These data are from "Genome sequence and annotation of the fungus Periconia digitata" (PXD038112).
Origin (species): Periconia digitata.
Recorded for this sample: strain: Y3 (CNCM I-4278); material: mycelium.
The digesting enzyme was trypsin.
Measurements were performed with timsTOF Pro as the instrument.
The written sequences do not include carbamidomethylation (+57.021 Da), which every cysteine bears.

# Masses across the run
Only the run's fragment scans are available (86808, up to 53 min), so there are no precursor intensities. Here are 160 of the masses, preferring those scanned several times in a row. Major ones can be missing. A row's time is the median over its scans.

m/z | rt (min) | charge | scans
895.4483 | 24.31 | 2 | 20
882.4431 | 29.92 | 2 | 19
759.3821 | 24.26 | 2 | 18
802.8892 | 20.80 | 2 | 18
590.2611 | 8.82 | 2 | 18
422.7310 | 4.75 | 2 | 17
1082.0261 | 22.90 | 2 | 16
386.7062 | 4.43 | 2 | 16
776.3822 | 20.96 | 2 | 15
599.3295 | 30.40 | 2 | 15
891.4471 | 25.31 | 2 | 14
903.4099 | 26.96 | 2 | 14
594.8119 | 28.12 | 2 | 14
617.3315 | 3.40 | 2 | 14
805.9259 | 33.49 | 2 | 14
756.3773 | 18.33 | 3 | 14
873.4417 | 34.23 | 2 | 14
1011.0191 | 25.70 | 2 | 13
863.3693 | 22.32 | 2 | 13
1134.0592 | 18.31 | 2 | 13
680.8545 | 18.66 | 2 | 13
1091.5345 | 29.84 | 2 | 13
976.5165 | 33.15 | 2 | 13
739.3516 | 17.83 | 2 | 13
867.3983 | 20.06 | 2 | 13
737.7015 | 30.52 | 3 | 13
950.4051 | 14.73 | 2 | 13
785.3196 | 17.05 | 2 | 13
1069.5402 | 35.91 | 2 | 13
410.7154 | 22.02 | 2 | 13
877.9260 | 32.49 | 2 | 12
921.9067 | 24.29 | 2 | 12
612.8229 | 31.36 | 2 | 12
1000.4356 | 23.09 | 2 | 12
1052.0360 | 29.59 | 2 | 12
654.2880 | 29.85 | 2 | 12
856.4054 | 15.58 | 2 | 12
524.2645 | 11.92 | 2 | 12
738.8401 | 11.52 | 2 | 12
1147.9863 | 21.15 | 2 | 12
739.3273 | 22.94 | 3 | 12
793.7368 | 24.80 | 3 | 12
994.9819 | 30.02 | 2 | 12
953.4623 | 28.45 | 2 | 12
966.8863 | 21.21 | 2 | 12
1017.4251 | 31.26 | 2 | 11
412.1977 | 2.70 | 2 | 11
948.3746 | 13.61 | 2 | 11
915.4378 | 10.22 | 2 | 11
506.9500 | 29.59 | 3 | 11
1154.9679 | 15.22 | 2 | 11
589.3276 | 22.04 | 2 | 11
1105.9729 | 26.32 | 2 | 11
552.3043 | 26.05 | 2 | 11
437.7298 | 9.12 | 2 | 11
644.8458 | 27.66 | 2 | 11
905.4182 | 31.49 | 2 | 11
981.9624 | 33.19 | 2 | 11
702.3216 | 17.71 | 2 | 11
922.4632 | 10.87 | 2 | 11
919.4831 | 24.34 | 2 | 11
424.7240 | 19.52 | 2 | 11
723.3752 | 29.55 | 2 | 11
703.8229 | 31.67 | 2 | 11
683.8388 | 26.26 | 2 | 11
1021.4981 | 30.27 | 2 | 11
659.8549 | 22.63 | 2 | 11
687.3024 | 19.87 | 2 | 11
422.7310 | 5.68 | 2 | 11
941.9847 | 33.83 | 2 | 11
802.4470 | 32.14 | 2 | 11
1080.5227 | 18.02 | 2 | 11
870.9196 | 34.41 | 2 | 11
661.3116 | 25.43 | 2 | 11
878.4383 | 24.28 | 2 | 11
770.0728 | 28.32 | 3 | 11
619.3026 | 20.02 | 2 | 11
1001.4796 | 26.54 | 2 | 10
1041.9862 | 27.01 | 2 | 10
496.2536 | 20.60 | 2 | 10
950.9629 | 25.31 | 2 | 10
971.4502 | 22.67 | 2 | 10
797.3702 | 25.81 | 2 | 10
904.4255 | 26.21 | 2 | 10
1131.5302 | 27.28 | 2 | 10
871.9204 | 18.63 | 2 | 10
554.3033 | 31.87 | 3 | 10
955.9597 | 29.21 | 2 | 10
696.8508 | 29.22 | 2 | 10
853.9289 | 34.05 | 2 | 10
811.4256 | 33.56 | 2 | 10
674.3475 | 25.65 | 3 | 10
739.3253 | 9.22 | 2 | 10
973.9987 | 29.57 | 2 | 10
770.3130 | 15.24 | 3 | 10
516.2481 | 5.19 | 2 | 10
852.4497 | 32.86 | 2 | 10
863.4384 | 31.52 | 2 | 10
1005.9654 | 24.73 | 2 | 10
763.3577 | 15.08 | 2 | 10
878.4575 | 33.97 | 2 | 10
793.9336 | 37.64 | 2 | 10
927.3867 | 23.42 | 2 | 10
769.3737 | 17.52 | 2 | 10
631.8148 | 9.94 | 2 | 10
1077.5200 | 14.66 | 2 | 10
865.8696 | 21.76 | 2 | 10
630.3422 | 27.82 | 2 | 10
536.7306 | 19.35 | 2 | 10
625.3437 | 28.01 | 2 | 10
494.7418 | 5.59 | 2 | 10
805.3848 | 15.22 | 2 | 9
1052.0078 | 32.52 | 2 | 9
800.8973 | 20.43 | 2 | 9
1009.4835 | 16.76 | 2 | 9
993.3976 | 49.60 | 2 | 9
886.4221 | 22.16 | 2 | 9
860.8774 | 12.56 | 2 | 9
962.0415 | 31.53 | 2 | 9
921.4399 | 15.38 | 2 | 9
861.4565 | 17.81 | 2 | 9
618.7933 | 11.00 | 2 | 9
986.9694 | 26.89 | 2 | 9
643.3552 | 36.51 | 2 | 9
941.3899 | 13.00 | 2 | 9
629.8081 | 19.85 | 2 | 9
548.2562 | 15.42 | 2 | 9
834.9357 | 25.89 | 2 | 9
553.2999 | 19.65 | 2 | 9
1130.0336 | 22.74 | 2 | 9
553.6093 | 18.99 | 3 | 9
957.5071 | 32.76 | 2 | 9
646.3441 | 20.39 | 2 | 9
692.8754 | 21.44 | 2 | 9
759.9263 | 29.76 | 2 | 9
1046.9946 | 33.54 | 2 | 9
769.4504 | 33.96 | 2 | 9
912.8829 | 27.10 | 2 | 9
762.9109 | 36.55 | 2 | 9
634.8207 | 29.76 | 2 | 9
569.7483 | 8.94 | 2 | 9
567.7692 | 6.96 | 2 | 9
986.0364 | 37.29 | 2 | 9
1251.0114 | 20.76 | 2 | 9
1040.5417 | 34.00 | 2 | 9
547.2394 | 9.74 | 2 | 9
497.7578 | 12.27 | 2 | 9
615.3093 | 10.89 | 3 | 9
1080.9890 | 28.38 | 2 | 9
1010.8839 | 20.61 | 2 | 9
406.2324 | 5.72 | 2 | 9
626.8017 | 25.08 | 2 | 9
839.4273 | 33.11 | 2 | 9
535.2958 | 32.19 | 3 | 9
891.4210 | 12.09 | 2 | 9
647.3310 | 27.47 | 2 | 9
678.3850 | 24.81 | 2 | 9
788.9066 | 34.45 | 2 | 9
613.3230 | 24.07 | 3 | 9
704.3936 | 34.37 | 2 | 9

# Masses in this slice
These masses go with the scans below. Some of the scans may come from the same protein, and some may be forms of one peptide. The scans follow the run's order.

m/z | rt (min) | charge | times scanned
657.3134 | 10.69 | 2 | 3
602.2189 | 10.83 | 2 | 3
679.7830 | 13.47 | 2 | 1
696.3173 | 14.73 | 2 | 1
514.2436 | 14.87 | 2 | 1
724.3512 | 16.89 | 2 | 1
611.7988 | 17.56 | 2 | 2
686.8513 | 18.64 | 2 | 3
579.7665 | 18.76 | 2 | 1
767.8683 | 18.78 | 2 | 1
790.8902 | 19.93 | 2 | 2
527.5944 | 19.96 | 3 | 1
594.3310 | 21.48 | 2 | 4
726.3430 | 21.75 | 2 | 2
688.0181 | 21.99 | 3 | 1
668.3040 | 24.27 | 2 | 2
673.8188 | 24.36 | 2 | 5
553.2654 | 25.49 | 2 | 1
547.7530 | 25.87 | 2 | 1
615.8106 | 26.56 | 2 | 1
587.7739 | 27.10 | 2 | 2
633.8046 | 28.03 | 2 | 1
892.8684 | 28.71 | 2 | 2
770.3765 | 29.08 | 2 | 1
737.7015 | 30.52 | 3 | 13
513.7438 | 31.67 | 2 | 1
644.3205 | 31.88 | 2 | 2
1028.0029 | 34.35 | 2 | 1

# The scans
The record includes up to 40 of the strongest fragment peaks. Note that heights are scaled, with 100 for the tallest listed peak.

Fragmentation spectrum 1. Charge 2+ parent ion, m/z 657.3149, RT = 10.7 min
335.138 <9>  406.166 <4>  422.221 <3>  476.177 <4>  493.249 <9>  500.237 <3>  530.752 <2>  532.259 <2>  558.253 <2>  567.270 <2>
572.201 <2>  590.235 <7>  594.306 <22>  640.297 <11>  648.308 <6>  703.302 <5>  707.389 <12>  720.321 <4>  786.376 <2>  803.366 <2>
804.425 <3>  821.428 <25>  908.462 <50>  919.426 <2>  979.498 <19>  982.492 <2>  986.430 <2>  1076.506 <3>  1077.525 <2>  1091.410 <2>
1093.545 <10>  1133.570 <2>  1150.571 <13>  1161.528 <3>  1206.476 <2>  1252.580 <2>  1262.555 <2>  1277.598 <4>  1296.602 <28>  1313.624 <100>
Leading candidate: YGNASNLTASTSK [firm, 99%]
From: Nucleoporin NUP49/NSP49 (PDIGIT_LOCUS15287, A0A9W4UUH6)
Annotation: 1313.624 [precursor], 908.462 [y9], 821.428 [y8], 594.306 [y6], 979.498 [y10], 1150.571 [y12], 707.389 [y7], 1093.545 [y11], 493.249 [y5], 335.138 [b3], 648.308 [precursor-H2O^2+], 703.302 [b7-NH3], 476.177 [b5-NH3], 406.166 [b4], 720.321 [b7], 1076.506 [y11-NH3], 422.221 [y4], 803.366 [b8-H2O], 567.270 [y12-NH3^2+]

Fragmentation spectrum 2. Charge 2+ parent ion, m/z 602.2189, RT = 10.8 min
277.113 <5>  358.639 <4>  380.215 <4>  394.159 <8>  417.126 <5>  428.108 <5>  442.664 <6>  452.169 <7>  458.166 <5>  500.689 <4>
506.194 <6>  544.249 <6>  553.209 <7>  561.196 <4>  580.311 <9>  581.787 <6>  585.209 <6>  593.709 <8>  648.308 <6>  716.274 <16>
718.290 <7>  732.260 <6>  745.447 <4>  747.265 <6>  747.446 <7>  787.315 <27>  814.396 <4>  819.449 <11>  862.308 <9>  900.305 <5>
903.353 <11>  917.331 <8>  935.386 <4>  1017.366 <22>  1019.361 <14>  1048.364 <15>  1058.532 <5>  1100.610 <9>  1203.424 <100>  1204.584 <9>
Leading candidate: DADDAYHEMH [firm, 99%]
From: RRM domain-containing protein (PDIGIT_LOCUS8594, A0A9W4XS37)
Annotation: 1203.424 [precursor], 787.315 [y6], 1017.366 [y8], 716.274 [y5], 1048.364 [b9], 394.159 [y6^2+], 593.709 [precursor-NH3^2+], 917.331 [b8], 553.209 [y4], 442.664 [y7-H2O^2+], 417.126 [b4], 358.639 [y5^2+]

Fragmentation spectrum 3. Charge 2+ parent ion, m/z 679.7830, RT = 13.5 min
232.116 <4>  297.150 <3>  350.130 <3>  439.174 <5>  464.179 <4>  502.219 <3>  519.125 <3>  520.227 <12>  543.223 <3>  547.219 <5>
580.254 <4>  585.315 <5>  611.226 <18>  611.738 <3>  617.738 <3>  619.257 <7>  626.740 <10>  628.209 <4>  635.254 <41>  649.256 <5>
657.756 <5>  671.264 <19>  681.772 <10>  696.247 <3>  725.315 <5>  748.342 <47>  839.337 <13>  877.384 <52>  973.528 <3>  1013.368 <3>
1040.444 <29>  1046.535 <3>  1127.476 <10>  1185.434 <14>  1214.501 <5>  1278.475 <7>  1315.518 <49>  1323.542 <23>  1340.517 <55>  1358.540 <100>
Leading candidate: SGSSYEIDDETR [firm, 99%]
From: C2H2-type domain-containing protein (PDIGIT_LOCUS8767, A0A9W4UIM2)
Annotation: 877.384 [y7], 748.342 [y6], 635.254 [y5], 1040.444 [y8], 671.264 [precursor-NH3^2+], 611.226 [b6], 839.337 [b8], 520.227 [y4], 1127.476 [y9], 1214.501 [y10], 464.179 [b5-H2O], 502.219 [y4-H2O]

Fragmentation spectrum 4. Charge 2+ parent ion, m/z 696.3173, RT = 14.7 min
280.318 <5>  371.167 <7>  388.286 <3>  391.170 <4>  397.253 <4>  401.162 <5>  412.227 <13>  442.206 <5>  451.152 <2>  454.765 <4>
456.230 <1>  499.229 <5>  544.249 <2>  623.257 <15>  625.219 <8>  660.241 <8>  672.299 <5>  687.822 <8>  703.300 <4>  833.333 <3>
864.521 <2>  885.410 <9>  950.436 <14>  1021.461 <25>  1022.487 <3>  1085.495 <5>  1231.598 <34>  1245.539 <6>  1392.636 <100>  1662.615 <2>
Leading candidate: CPIATCEYHLK [firm, 99%]
From: C2H2-type domain-containing protein (PDIGIT_LOCUS8767, A0A9W4UIM2)
Annotation: 1231.598 [y10], 1021.461 [y8], 623.257 [b10^2+], 950.436 [y7], 687.822 [precursor-NH3^2+], 371.167 [b3], 1245.539 [b10], 442.206 [b4], 672.299 [internal-PIATCE], 703.300 [b6], 397.253 [y3]

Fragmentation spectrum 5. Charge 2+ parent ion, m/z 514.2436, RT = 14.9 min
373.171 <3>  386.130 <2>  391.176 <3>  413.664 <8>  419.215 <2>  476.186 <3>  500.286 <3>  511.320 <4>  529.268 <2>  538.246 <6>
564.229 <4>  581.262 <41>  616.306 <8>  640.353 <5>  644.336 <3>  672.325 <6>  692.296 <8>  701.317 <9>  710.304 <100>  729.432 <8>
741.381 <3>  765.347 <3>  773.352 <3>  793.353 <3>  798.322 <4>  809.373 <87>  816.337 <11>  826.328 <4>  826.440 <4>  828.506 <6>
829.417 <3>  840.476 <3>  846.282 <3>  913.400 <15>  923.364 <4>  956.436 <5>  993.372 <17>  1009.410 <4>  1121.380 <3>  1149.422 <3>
Leading candidate: AFVEYENR [firm, 98%]
From: RRM domain-containing protein (PDIGIT_LOCUS8594, A0A9W4XS37)
Annotation: 710.304 [y5], 809.373 [y6], 581.262 [y4], 692.296 [y5-H2O], 956.436 [y7]

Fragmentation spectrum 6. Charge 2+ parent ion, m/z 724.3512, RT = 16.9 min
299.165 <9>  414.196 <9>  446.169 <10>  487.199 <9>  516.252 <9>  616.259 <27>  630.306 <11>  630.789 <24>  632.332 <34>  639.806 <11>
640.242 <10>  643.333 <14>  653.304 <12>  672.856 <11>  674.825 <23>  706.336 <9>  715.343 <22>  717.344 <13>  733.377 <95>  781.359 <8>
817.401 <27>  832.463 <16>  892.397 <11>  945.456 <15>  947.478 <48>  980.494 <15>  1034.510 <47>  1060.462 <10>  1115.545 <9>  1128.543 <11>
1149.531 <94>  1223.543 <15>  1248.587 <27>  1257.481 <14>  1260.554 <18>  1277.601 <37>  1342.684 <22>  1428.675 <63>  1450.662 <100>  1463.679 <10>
Leading candidate: VAQDSDVTQTLDR [firm, 99%]
From: C2H2-type domain-containing protein (PDIGIT_LOCUS8767, A0A9W4UIM2)
Annotation: 733.377 [y6], 1149.531 [y10], 947.478 [y8], 1034.510 [y9], 1277.601 [y11], 632.332 [y5], 616.259 [b6], 630.789 [y11-NH3^2+], 674.825 [y12^2+], 715.343 [precursor-H2O^2+], 1260.554 [y11-NH3], 832.463 [y7], 630.306 [y11-H2O^2+], 414.196 [b4]

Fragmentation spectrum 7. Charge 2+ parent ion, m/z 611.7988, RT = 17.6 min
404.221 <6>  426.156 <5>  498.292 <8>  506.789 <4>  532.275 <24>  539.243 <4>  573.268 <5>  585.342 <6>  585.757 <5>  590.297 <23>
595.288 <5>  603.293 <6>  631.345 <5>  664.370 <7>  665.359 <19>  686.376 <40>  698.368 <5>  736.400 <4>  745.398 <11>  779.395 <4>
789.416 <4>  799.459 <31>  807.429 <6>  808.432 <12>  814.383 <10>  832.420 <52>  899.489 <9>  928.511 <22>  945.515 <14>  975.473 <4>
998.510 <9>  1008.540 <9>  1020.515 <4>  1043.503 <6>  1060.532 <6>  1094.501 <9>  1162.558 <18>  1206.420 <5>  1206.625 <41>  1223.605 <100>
Leading candidate: KDAEDAALSFR [fair, 65%]; anything else [speculative, 35%]
From: Nucleoporin NUP49/NSP49 (PDIGIT_LOCUS15287, A0A9W4UUH6), if the peptide is right
Annotation: 814.383 [b8], 1094.501 [y10], 664.370 [y6], 603.293 [precursor-NH3^2+], 779.395 [y7], 539.243 [y10-NH3^2+]

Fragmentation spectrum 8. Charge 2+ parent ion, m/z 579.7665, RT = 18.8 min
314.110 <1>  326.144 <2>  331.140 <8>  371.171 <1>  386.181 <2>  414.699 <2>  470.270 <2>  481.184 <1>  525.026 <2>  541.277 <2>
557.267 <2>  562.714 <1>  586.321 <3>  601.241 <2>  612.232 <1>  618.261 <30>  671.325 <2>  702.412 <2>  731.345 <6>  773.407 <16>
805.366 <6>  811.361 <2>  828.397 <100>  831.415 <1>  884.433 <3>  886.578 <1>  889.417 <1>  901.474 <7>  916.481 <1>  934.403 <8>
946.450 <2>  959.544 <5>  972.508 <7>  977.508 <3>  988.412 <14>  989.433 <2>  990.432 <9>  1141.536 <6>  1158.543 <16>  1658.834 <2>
Leading candidate: GLCPLPECGR [good, 90%]
From: C2H2-type domain-containing protein (PDIGIT_LOCUS8767, A0A9W4UIM2)
Annotation: 828.397 [y7], 618.261 [y5], 331.140 [b3], 731.345 [y6], 414.699 [y7^2+], 541.277 [b5], 601.241 [y5-NH3], 371.171 [internal-LCP]

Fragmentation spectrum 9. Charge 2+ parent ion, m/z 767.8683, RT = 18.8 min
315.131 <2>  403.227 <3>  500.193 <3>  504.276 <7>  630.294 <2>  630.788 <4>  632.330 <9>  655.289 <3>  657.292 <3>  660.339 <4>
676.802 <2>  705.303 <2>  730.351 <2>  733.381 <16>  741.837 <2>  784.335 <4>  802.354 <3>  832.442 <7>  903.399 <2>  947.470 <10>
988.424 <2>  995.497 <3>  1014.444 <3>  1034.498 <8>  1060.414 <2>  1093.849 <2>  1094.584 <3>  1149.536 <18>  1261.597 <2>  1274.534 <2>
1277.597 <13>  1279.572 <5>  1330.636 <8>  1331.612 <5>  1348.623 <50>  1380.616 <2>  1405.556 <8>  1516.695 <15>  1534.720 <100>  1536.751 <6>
Compared with scan 6, this peptide measures about 87.03 Da heavier. The peaks in common include that scan's y5, y6, y8, y9, y10 and y11.
Leading candidate: SVAQDSDVTQTLDR [firm, 99%]
From: C2H2-type domain-containing protein (PDIGIT_LOCUS8767, A0A9W4UIM2)
Annotation: 1534.720 [precursor], 1348.623 [y12], 1149.536 [y10], 733.381 [y6], 1277.597 [y11], 947.470 [y8], 632.330 [y5], 1034.498 [y9], 1330.636 [y12-H2O], 832.442 [y7], 504.276 [y4], 1331.612 [y12-NH3], 630.788 [y11-NH3^2+], 784.335 [b8-H2O], 403.227 [y3], 802.354 [b8], 1014.444 [b10-NH3], 903.399 [b9], 630.294 [y11-H2O^2+]

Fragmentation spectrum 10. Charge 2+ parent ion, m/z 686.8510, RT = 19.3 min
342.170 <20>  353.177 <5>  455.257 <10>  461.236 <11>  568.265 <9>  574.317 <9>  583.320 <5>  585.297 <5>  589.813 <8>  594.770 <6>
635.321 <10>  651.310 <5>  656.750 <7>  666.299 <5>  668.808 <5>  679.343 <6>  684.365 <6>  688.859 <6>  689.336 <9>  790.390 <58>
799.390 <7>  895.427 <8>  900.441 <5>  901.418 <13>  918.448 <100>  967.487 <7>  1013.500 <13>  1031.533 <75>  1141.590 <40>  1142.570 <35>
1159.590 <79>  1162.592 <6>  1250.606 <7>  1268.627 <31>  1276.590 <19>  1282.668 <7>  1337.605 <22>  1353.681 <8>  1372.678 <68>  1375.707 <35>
Leading candidate: NVQLQTDLANEK [firm, 99%]
From: Anucleate primary sterigmata protein B (PDIGIT_LOCUS12093, A0A9W4UML6)
Annotation: 918.448 [y8], 1159.590 [y10], 1031.533 [y9], 790.390 [y7], 1141.590 [y10-H2O], 1142.570 [y10-NH3], 901.418 [y8-NH3], 461.236 [y4], 455.257 [b4], 574.317 [y5], 799.390 [b7], 684.365 [b6], 900.441 [y8-H2O], 583.320 [b5]

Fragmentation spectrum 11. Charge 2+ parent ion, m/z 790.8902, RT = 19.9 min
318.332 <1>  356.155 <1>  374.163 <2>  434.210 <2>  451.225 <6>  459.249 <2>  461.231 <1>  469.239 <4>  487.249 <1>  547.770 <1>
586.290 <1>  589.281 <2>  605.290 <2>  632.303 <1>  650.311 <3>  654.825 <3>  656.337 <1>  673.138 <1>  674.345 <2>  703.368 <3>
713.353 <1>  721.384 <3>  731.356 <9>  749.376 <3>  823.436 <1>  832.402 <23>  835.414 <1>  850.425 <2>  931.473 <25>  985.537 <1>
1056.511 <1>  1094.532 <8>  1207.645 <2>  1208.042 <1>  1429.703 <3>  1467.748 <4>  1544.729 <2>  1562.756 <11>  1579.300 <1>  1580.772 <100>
Leading candidate: GGGTTLYVTGFGHGTR [good, 90%]
From: RRM domain-containing protein (PDIGIT_LOCUS8594, A0A9W4XS37)
Annotation: 1580.772 [precursor], 931.473 [y9], 832.402 [y8], 731.356 [y7], 1094.532 [y10], 469.239 [b6-H2O], 721.384 [a8], 650.311 [b7], 749.376 [b8], 374.163 [b5], 850.425 [b9], 632.303 [b7-H2O], 487.249 [b6], 356.155 [b5-H2O], 547.770 [y10^2+]

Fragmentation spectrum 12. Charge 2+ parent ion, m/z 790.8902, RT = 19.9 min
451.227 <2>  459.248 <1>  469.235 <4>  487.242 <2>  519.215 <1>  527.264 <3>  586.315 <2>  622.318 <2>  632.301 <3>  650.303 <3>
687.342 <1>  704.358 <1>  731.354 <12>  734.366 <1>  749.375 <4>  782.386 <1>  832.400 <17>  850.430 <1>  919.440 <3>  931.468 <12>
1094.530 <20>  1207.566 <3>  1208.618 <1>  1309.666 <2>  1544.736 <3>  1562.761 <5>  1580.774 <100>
Same precursor as scan 11 and at about the same time. Shared peaks include that scan's b8, b9, y7, y8, y9 and y10.
Leading candidate: GGGTTLYVTGFGHGTR [good, 90%]
From: RRM domain-containing protein (PDIGIT_LOCUS8594, A0A9W4XS37)
Annotation: 1580.774 [precursor], 1094.530 [y10], 832.400 [y8], 931.468 [y9], 731.354 [y7], 749.375 [b8], 469.235 [b6-H2O], 632.301 [b7-H2O], 527.264 [y5], 850.430 [b9]

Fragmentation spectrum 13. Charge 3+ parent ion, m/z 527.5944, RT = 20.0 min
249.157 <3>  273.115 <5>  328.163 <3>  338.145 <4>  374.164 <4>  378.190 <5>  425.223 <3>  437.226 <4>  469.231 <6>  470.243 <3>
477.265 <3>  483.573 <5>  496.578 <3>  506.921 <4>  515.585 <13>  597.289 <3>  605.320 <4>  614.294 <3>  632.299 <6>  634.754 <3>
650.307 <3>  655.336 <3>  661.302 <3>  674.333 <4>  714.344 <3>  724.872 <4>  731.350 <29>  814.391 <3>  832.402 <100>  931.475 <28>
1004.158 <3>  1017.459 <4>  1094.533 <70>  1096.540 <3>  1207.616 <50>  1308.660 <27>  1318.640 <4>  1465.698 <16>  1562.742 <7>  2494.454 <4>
The same neutral mass as scan 11, in a different charge state and at about the same time. Recurring here: that scan's b5, b7, y7, y8, y9 and y10.
Leading candidate: GGGTTLYVTGFGHGTR [firm, 99%]
From: RRM domain-containing protein (PDIGIT_LOCUS8594, A0A9W4XS37)
Annotation: 832.402 [y8], 1094.533 [y10], 1207.616 [y11], 731.350 [y7], 931.475 [y9], 1308.660 [y12], 632.299 [b7-H2O], 469.231 [b6-H2O], 273.115 [b4], 674.333 [y6], 374.164 [b5], 724.872 [y14-H2O^2+], 470.243 [y4], 650.307 [b7], 814.391 [y8-H2O], 477.265 [internal-TLYV]

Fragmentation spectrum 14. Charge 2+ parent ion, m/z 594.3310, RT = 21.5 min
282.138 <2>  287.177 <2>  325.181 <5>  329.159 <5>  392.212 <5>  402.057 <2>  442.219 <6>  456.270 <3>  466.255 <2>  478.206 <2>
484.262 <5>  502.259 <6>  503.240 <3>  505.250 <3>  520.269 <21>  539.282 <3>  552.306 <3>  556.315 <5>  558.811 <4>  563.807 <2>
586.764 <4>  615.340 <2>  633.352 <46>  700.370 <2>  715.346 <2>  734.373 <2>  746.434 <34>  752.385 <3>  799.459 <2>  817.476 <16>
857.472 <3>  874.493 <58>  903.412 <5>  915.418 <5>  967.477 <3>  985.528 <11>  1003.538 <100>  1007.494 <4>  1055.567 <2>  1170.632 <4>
Leading candidate: AIEGAILQSASK [firm, 99%]
From: Nucleoporin NUP49/NSP49 (PDIGIT_LOCUS15287, A0A9W4UUH6)
Annotation: 1003.538 [y10], 874.493 [y9], 633.352 [y6], 746.434 [y7], 520.269 [y5], 817.476 [y8], 985.528 [y10-H2O], 502.259 [y5-H2O], 392.212 [y4], 558.811 [y11^2+], 857.472 [y9-NH3], 503.240 [y5-NH3], 615.340 [y6-H2O], 799.459 [y8-H2O]

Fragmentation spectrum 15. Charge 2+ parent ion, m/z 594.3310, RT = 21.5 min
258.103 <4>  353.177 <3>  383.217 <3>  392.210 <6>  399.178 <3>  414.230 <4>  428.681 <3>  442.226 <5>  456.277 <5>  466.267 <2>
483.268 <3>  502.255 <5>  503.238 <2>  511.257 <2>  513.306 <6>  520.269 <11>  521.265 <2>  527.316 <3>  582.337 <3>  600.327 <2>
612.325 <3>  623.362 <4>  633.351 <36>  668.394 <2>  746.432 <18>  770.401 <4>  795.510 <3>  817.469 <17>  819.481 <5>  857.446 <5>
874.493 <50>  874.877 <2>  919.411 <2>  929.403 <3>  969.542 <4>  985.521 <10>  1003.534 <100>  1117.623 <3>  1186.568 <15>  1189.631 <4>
The same precursor as scan 14 and at about the same time. Shared peaks include scan 14's y4, y5, y6, y7, y8, y9 and y10.
Leading candidate: AIEGAILQSASK [firm, 99%]
From: Nucleoporin NUP49/NSP49 (PDIGIT_LOCUS15287, A0A9W4UUH6)
Annotation: 1003.534 [y10], 874.493 [y9], 633.351 [y6], 746.432 [y7], 817.469 [y8], 520.269 [y5], 985.521 [y10-H2O], 392.210 [y4], 502.255 [y5-H2O], 442.226 [b5], 414.230 [a5], 353.177 [b4-H2O], 668.394 [b7], 503.238 [y5-NH3]

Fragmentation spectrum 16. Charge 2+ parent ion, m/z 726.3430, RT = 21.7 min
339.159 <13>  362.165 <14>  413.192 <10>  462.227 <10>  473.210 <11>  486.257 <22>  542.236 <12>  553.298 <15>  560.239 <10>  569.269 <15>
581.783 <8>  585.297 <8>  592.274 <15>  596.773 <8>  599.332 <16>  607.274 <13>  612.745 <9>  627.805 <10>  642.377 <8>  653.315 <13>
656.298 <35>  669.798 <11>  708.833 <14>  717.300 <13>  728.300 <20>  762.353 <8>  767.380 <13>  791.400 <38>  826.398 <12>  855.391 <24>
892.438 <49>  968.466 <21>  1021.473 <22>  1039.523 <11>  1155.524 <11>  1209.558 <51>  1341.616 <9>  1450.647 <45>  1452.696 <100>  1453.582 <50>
Leading candidate: LESTETTVEEWK [firm, 99%]
From: Anucleate primary sterigmata protein B (PDIGIT_LOCUS12093, A0A9W4UML6)
Annotation: 1209.558 [y10], 892.438 [y7], 791.400 [y6], 1021.473 [y8], 542.236 [b5-H2O], 669.798 [y11^2+], 462.227 [y3], 762.353 [b7], 596.773 [y10-NH3^2+]

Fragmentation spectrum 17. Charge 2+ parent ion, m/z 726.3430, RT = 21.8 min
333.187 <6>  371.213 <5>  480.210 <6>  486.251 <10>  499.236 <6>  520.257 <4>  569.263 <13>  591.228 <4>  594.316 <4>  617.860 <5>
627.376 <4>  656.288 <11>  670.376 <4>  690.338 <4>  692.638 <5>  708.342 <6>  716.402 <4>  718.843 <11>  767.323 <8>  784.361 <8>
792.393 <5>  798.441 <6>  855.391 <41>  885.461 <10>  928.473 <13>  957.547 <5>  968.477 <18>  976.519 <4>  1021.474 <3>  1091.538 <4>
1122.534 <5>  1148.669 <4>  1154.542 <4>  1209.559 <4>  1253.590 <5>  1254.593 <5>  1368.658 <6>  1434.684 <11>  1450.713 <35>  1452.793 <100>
Leading candidate: LESTETTVEEWK [good, 90%]
From: Anucleate primary sterigmata protein B (PDIGIT_LOCUS12093, A0A9W4UML6)
Annotation: 333.187 [y2], 1122.534 [y9], 1209.559 [y10], 690.338 [y5], 1021.474 [y8]

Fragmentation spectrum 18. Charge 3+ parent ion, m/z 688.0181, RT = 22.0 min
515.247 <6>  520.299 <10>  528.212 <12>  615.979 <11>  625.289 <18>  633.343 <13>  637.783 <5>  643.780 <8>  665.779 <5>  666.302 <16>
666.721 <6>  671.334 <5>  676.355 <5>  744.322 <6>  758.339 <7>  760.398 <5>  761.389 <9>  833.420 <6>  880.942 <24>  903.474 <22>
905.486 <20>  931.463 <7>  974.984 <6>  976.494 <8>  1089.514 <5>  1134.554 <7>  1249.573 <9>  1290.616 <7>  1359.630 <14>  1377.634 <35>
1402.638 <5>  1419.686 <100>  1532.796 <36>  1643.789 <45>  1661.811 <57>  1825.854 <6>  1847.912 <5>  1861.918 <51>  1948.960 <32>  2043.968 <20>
Leading candidate: LSTVELGLDNDSANIHHVK [firm, 99%]
From: Nucleoporin NUP49/NSP49 (PDIGIT_LOCUS15287, A0A9W4UUH6)
Annotation: 1419.686 [y13], 1661.811 [y15], 1861.918 [y17], 1643.789 [y15-H2O], 1948.960 [y18], 880.942 [y16^2+], 905.486 [y8], 625.289 [y11^2+], 520.299 [y4], 1249.573 [y11], 1134.554 [y10], 931.463 [y17^2+], 974.984 [y18^2+], 1402.638 [y13-NH3]

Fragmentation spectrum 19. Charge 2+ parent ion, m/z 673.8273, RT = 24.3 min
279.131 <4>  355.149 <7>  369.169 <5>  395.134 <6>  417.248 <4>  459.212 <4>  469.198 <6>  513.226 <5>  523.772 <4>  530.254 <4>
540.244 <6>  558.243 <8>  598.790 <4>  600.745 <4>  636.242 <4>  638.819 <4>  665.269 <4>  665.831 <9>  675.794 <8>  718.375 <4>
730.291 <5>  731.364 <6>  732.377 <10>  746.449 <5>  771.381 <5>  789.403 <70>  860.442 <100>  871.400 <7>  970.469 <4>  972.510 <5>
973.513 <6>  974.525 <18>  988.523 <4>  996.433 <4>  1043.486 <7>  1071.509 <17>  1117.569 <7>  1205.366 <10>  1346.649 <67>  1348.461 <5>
Leading candidate: GDGGSIAGDSILER [firm, 99%]
From: Anucleate primary sterigmata protein B (PDIGIT_LOCUS12093, A0A9W4UML6)
Annotation: 860.442 [y8], 789.403 [y7], 732.377 [y6], 558.243 [b7], 1117.569 [y11], 1043.486 [b12], 469.198 [b6-H2O], 973.513 [y9], 730.291 [b9], 771.381 [y7-H2O]

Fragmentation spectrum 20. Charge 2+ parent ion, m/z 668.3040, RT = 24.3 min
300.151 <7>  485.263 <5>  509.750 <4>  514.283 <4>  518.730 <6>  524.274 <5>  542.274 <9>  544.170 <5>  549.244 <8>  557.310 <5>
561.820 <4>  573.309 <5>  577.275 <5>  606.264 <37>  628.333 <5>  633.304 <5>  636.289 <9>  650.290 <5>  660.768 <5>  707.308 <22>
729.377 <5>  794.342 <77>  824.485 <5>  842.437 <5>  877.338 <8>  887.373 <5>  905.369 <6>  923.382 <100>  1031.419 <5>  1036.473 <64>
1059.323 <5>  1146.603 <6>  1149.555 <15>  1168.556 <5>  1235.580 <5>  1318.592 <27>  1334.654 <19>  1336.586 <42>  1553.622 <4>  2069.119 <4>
Leading candidate: DALLESTGMENR [firm, 99%]
From: Anucleate primary sterigmata protein B (PDIGIT_LOCUS12093, A0A9W4UML6)
Annotation: 923.382 [y8], 794.342 [y7], 1036.473 [y9], 606.264 [y5], 707.308 [y6], 1149.555 [y10], 542.274 [b5], 549.244 [y4], 300.151 [b3], 905.369 [y8-H2O], 518.730 [y9^2+], 524.274 [b5-H2O], 514.283 [a5]

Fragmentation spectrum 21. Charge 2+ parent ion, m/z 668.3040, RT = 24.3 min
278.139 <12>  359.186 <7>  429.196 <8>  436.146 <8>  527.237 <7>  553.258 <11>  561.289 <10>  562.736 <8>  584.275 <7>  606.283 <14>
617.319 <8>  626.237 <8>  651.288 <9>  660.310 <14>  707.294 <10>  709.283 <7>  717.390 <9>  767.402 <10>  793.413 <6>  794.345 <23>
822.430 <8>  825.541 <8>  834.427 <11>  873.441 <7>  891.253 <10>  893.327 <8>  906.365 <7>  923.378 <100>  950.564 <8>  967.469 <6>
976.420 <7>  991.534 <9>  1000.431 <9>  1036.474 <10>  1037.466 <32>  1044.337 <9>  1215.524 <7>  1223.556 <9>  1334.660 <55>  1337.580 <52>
The same precursor as scan 20 and at about the same time. Shared peaks include that scan's y7, y8 and y9.
Leading candidate: DALLESTGMENR [good, 90%]
From: Anucleate primary sterigmata protein B (PDIGIT_LOCUS12093, A0A9W4UML6)
Annotation: 923.378 [y8], 794.345 [y7], 1036.474 [y9], 906.365 [y8-NH3]

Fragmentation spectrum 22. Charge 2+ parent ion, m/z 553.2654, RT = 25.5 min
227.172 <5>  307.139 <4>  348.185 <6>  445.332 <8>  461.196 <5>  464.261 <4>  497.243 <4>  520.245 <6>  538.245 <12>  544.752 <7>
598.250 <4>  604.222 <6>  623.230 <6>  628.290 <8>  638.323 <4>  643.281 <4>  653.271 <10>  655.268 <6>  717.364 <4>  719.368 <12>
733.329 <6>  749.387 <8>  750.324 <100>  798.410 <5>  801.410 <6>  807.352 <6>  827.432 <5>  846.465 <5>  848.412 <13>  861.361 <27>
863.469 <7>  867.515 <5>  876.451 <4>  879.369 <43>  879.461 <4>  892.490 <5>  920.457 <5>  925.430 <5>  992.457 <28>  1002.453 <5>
Leading candidate: LLEPDEFDK [firm, 99%]
From: Wbp11/ELF5/Saf1 N-terminal domain-containing protein (PDIGIT_LOCUS1141, A0A9W4U164)
Annotation: 750.324 [y6], 879.369 [y7], 992.457 [y8], 861.361 [y7-H2O], 538.245 [y4], 653.271 [y5], 544.752 [precursor-NH3^2+], 520.245 [y4-H2O], 604.222 [internal-PDEFD], 227.172 [b2]

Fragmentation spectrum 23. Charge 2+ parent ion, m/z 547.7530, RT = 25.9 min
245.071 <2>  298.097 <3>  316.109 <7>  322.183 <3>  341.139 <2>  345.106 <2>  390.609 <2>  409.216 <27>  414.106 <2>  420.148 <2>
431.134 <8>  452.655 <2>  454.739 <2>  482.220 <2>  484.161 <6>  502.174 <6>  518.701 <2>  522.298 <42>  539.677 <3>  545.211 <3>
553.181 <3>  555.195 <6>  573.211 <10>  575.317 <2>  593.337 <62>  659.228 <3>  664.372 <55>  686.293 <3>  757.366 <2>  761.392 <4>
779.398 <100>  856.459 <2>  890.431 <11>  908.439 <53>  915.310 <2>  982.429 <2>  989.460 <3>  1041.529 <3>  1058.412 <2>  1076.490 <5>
Leading candidate: DAEDAALSFR [firm, 99%]
From: Nucleoporin NUP49/NSP49 (PDIGIT_LOCUS15287, A0A9W4UUH6)
Annotation: 779.398 [y7], 593.337 [y5], 664.372 [y6], 908.439 [y8], 522.298 [y4], 409.216 [y3], 890.431 [y8-H2O], 573.211 [b6], 431.134 [b4], 316.109 [b3], 484.161 [b5-H2O], 555.195 [b6-H2O], 502.174 [b5], 761.392 [y7-H2O], 322.183 [y2], 298.097 [b3-H2O], 686.293 [b7]

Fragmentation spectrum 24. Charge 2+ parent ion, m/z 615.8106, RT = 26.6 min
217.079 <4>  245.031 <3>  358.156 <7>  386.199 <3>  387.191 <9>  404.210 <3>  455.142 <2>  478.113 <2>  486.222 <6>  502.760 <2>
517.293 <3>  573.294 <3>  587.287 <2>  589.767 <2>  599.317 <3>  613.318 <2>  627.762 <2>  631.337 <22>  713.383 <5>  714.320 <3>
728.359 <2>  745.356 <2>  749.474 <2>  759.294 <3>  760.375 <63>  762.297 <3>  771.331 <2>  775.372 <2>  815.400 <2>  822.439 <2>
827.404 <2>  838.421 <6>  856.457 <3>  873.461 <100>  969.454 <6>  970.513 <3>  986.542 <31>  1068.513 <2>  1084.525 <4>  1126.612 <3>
Leading candidate: DEILENLQEK [firm, 99%]
From: Anucleate primary sterigmata protein B (PDIGIT_LOCUS12093, A0A9W4UML6)
Annotation: 873.461 [y7], 760.375 [y6], 986.542 [y8], 631.337 [y5], 387.191 [y3-NH3], 358.156 [b3], 217.079 [a2], 404.210 [y3], 517.293 [y4], 386.199 [y3-H2O], 714.320 [b6], 827.404 [b7], 613.318 [y5-H2O]

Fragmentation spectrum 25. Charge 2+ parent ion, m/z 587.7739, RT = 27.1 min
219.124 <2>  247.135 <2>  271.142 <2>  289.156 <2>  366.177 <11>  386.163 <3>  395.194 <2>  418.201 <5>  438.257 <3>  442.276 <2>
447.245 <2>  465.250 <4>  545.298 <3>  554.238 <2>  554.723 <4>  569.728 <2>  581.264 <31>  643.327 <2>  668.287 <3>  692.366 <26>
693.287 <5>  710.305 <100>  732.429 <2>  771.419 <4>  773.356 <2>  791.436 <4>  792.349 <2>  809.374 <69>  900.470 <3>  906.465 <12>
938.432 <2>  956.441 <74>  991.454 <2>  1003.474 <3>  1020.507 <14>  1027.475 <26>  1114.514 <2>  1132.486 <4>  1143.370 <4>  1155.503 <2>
Compared with scan 5, this peptide measures about 147.06 Da heavier. The peaks in common include scan 5's y4, y5, y6 and y7.
Leading candidate: FAFVEYENR [firm, 99%]
From: RRM domain-containing protein (PDIGIT_LOCUS8594, A0A9W4XS37)
Annotation: 710.305 [y5], 956.441 [y7], 809.374 [y6], 581.264 [y4], 1027.475 [y8], 366.177 [b3], 418.201 [y3], 465.250 [b4], 792.349 [y6-NH3], 938.432 [y7-H2O]

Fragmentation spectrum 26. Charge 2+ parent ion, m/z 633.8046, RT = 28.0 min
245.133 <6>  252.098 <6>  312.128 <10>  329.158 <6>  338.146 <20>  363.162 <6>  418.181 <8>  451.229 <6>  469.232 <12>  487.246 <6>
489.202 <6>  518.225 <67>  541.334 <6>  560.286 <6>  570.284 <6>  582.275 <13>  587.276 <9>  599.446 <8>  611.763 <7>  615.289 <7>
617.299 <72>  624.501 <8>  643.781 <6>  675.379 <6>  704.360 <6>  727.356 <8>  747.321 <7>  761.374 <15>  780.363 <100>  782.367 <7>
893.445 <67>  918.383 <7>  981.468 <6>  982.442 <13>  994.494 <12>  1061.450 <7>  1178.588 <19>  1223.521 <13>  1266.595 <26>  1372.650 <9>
Compared with scan 13, the neutral mass is about 314.17 Da lighter. Moved by the same mass: that scan's y9 to 617.299 (y6 here), y10 to 780.363 (y7 here), y11 to 893.445 (y8 here), y12 to 994.494 (y9 here).
Leading candidate: GGGTTLYVTGFGH [good, 90%]
From: RRM domain-containing protein (PDIGIT_LOCUS8594, A0A9W4XS37)
Annotation: 780.363 [y7], 617.299 [y6], 893.445 [y8], 1266.595 [precursor], 469.232 [b6-H2O], 994.494 [y9], 487.246 [b6], 363.162 [internal-TGFG]

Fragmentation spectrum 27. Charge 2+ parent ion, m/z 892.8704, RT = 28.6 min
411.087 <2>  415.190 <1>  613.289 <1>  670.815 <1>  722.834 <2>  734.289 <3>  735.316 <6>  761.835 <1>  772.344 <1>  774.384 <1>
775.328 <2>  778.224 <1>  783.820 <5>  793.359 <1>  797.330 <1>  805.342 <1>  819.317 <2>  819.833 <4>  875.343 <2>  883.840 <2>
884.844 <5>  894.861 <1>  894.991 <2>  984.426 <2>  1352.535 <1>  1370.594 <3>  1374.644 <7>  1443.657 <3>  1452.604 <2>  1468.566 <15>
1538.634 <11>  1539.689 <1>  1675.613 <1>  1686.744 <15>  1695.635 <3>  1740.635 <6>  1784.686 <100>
Leading candidate: NES[+79.9663]PPPVAHDDLDVAE [good, 85%]; anything else [speculative, 15%]
From: RRM domain-containing protein (PDIGIT_LOCUS8594, A0A9W4XS37)
Annotation: 1374.644 [y13], 783.820 [b14^2+], 734.289 [b13^2+], 1443.657 [y14-H3PO4], 984.426 [y9], 411.087 [b3], 774.384 [b8-H3PO4], 1352.535 [b12], 1539.689 [b15-H3PO4]

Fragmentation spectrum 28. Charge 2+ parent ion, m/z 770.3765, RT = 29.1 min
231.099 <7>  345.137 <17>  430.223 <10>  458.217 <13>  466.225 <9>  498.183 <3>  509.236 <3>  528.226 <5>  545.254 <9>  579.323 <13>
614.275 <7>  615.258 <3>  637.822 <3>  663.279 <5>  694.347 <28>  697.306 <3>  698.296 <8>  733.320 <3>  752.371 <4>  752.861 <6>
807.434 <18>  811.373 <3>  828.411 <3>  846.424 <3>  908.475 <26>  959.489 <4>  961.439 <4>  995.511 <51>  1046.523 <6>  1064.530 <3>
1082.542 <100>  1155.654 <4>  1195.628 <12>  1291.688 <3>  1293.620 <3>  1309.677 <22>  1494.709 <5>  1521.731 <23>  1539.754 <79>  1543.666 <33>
Leading candidate: TENLSSTLDLYQR [firm, 99%]
From: Nucleoporin NUP49/NSP49 (PDIGIT_LOCUS15287, A0A9W4UUH6)
Annotation: 1082.542 [y9], 1539.754 [precursor], 995.511 [y8], 694.347 [y5], 908.475 [y7], 1309.677 [y11], 807.434 [y6], 345.137 [b3], 458.217 [b4], 579.323 [y4], 1195.628 [y10], 545.254 [b5], 231.099 [b2], 614.275 [b6-H2O], 528.226 [b5-NH3], 961.439 [b9], 846.424 [b8], 828.411 [b8-H2O], 615.258 [b6-NH3], 1064.530 [y9-H2O]

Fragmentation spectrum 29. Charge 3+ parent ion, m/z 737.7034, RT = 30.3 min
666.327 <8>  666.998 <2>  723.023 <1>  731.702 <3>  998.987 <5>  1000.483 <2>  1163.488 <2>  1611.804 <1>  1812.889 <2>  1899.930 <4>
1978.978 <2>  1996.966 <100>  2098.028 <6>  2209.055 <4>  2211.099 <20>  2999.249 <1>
Leading candidate: ITPSNSLDDDDPTKPVDLLR [good, 90%]
From: Nucleoporin NUP49/NSP49 (PDIGIT_LOCUS15287, A0A9W4UUH6)
Annotation: 1996.966 [y18], 2211.099 [precursor], 666.327 [y18^3+], 2098.028 [y19], 998.987 [y18^2+], 1899.930 [y17], 731.702 [precursor-H2O^3+], 1812.889 [y16], 1978.978 [y18-H2O], 1611.804 [y14]

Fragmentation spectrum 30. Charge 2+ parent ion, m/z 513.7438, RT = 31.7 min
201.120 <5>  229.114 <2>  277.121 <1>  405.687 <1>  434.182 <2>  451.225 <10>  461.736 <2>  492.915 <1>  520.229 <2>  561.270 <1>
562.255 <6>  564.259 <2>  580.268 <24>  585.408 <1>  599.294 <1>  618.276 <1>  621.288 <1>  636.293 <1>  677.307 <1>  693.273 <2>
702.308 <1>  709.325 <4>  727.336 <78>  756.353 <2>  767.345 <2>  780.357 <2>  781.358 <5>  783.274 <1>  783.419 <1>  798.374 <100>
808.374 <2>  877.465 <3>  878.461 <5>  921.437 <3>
Leading candidate: DLAFEFER [firm, 99%]
From: RRM domain-containing protein (PDIGIT_LOCUS8594, A0A9W4XS37)
Annotation: 798.374 [y6], 727.336 [y5], 580.268 [y4], 451.225 [y3], 562.255 [y4-H2O], 201.120 [a2], 781.358 [y6-NH3], 709.325 [y5-H2O], 229.114 [b2], 780.357 [y6-H2O]

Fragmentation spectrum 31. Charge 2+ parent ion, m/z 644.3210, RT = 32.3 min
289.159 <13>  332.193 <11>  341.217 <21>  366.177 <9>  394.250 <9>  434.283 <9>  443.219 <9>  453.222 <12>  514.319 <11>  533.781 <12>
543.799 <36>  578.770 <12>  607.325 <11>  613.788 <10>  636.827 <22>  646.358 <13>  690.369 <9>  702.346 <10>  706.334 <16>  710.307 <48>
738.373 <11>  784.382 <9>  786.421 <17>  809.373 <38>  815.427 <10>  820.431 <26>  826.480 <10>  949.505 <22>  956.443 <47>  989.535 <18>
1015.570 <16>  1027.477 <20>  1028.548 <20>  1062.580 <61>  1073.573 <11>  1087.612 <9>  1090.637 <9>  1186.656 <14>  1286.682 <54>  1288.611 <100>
Relative to scan 25, this peptide measures about 113.09 Da heavier. Shared peaks include that scan's y5, y6, y7 and y8.
Leading candidate: LFAFVEYENR [firm, 99%]
From: RRM domain-containing protein (PDIGIT_LOCUS8594, A0A9W4XS37)
Annotation: 710.307 [y5], 956.443 [y7], 809.373 [y6], 1027.477 [y8], 289.159 [y2], 578.770 [y9-H2O^2+], 332.193 [b3], 366.177 [internal-FAF]

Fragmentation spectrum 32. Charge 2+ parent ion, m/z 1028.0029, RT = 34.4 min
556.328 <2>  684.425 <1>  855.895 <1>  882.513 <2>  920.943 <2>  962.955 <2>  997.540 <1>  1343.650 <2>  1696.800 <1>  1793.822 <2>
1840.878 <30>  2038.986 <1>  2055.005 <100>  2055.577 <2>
Leading candidate: ITPSNSLDDDDPTKPVDLL [good, 90%]
From: Nucleoporin NUP49/NSP49 (PDIGIT_LOCUS15287, A0A9W4UUH6)
Annotation: 2055.005 [precursor], 1840.878 [y17], 882.513 [y8], 920.943 [y17^2+], 556.328 [y5], 962.955 [y18-NH3^2+], 1793.822 [b17-NH3], 997.540 [y9], 684.425 [y6]

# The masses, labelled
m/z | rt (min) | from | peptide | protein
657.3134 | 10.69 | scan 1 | YGNASNLTASTSK | Nucleoporin NUP49/NSP49 (A0A9W4UUH6)
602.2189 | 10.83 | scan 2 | DADDAYHEMH | RRM domain-containing protein (A0A9W4XS37)
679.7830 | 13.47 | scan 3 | SGSSYEIDDETR | C2H2-type domain-containing protein (A0A9W4UIM2)
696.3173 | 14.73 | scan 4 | CPIATCEYHLK | C2H2-type domain-containing protein (A0A9W4UIM2)
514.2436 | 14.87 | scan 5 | AFVEYENR | RRM domain-containing protein (A0A9W4XS37)
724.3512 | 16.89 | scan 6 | VAQDSDVTQTLDR | C2H2-type domain-containing protein (A0A9W4UIM2)
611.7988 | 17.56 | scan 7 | KDAEDAALSFR (uncertain) | Nucleoporin NUP49/NSP49 (A0A9W4UUH6), if the peptide is right
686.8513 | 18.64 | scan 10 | NVQLQTDLANEK | Anucleate primary sterigmata protein B (A0A9W4UML6)
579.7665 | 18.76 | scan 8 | GLCPLPECGR | C2H2-type domain-containing protein (A0A9W4UIM2)
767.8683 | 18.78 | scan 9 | SVAQDSDVTQTLDR | C2H2-type domain-containing protein (A0A9W4UIM2)
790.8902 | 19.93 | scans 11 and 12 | GGGTTLYVTGFGHGTR | RRM domain-containing protein (A0A9W4XS37)
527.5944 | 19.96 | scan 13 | GGGTTLYVTGFGHGTR | RRM domain-containing protein (A0A9W4XS37)
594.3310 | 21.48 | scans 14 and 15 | AIEGAILQSASK | Nucleoporin NUP49/NSP49 (A0A9W4UUH6)
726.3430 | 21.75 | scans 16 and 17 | LESTETTVEEWK | Anucleate primary sterigmata protein B (A0A9W4UML6)
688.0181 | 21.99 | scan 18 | LSTVELGLDNDSANIHHVK | Nucleoporin NUP49/NSP49 (A0A9W4UUH6)
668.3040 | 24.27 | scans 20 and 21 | DALLESTGMENR | Anucleate primary sterigmata protein B (A0A9W4UML6)
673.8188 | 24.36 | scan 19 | GDGGSIAGDSILER | Anucleate primary sterigmata protein B (A0A9W4UML6)
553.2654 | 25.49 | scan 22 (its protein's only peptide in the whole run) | LLEPDEFDK | Wbp11/ELF5/Saf1 N-terminal domain-containing protein (A0A9W4U164) (rests on one peptide)
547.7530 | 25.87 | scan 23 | DAEDAALSFR | Nucleoporin NUP49/NSP49 (A0A9W4UUH6)
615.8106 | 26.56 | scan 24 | DEILENLQEK | Anucleate primary sterigmata protein B (A0A9W4UML6)
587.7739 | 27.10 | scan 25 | FAFVEYENR | RRM domain-containing protein (A0A9W4XS37)
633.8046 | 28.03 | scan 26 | GGGTTLYVTGFGH | RRM domain-containing protein (A0A9W4XS37)
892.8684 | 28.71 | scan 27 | NES[+79.9663]PPPVAHDDLDVAE | RRM domain-containing protein (A0A9W4XS37)
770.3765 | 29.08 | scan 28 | TENLSSTLDLYQR | Nucleoporin NUP49/NSP49 (A0A9W4UUH6)
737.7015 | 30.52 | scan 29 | ITPSNSLDDDDPTKPVDLLR | Nucleoporin NUP49/NSP49 (A0A9W4UUH6)
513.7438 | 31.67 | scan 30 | DLAFEFER | RRM domain-containing protein (A0A9W4XS37)
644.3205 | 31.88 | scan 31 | LFAFVEYENR | RRM domain-containing protein (A0A9W4XS37)
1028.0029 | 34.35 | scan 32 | ITPSNSLDDDDPTKPVDLL | Nucleoporin NUP49/NSP49 (A0A9W4UUH6)

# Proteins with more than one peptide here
- Scans 1, 14, 15, 18, 23, 28, 29 and 32: 7 peptides of Nucleoporin NUP49/NSP49 (PDIGIT_LOCUS15287, A0A9W4UUH6). These scans cover residues 261-279, 285-294, 307-339, 345-357 and 400-411 of its 432 residues. Scan 7 may belong here too.
- Scans 2, 5, 11, 12, 13, 25, 26, 27, 30 and 31: 8 peptides of RRM domain-containing protein (PDIGIT_LOCUS8594, A0A9W4XS37). These scans cover residues 4-19, 22-29, 48-57, 59-68 and 213-228 of its 228 residues.
- Scans 3, 4, 6, 8 and 9: 5 peptides of C2H2-type domain-containing protein (PDIGIT_LOCUS8767, A0A9W4UIM2). These scans cover residues 261-272, 275-284, 304-314 and 435-448 of its 502 residues.
- Scans 10, 16, 17, 19, 20, 21 and 24: 5 peptides of Anucleate primary sterigmata protein B (PDIGIT_LOCUS12093, A0A9W4UML6). These scans cover residues 512-523, 580-591, 767-780, 875-884 and 1153-1164 of its 1518 residues.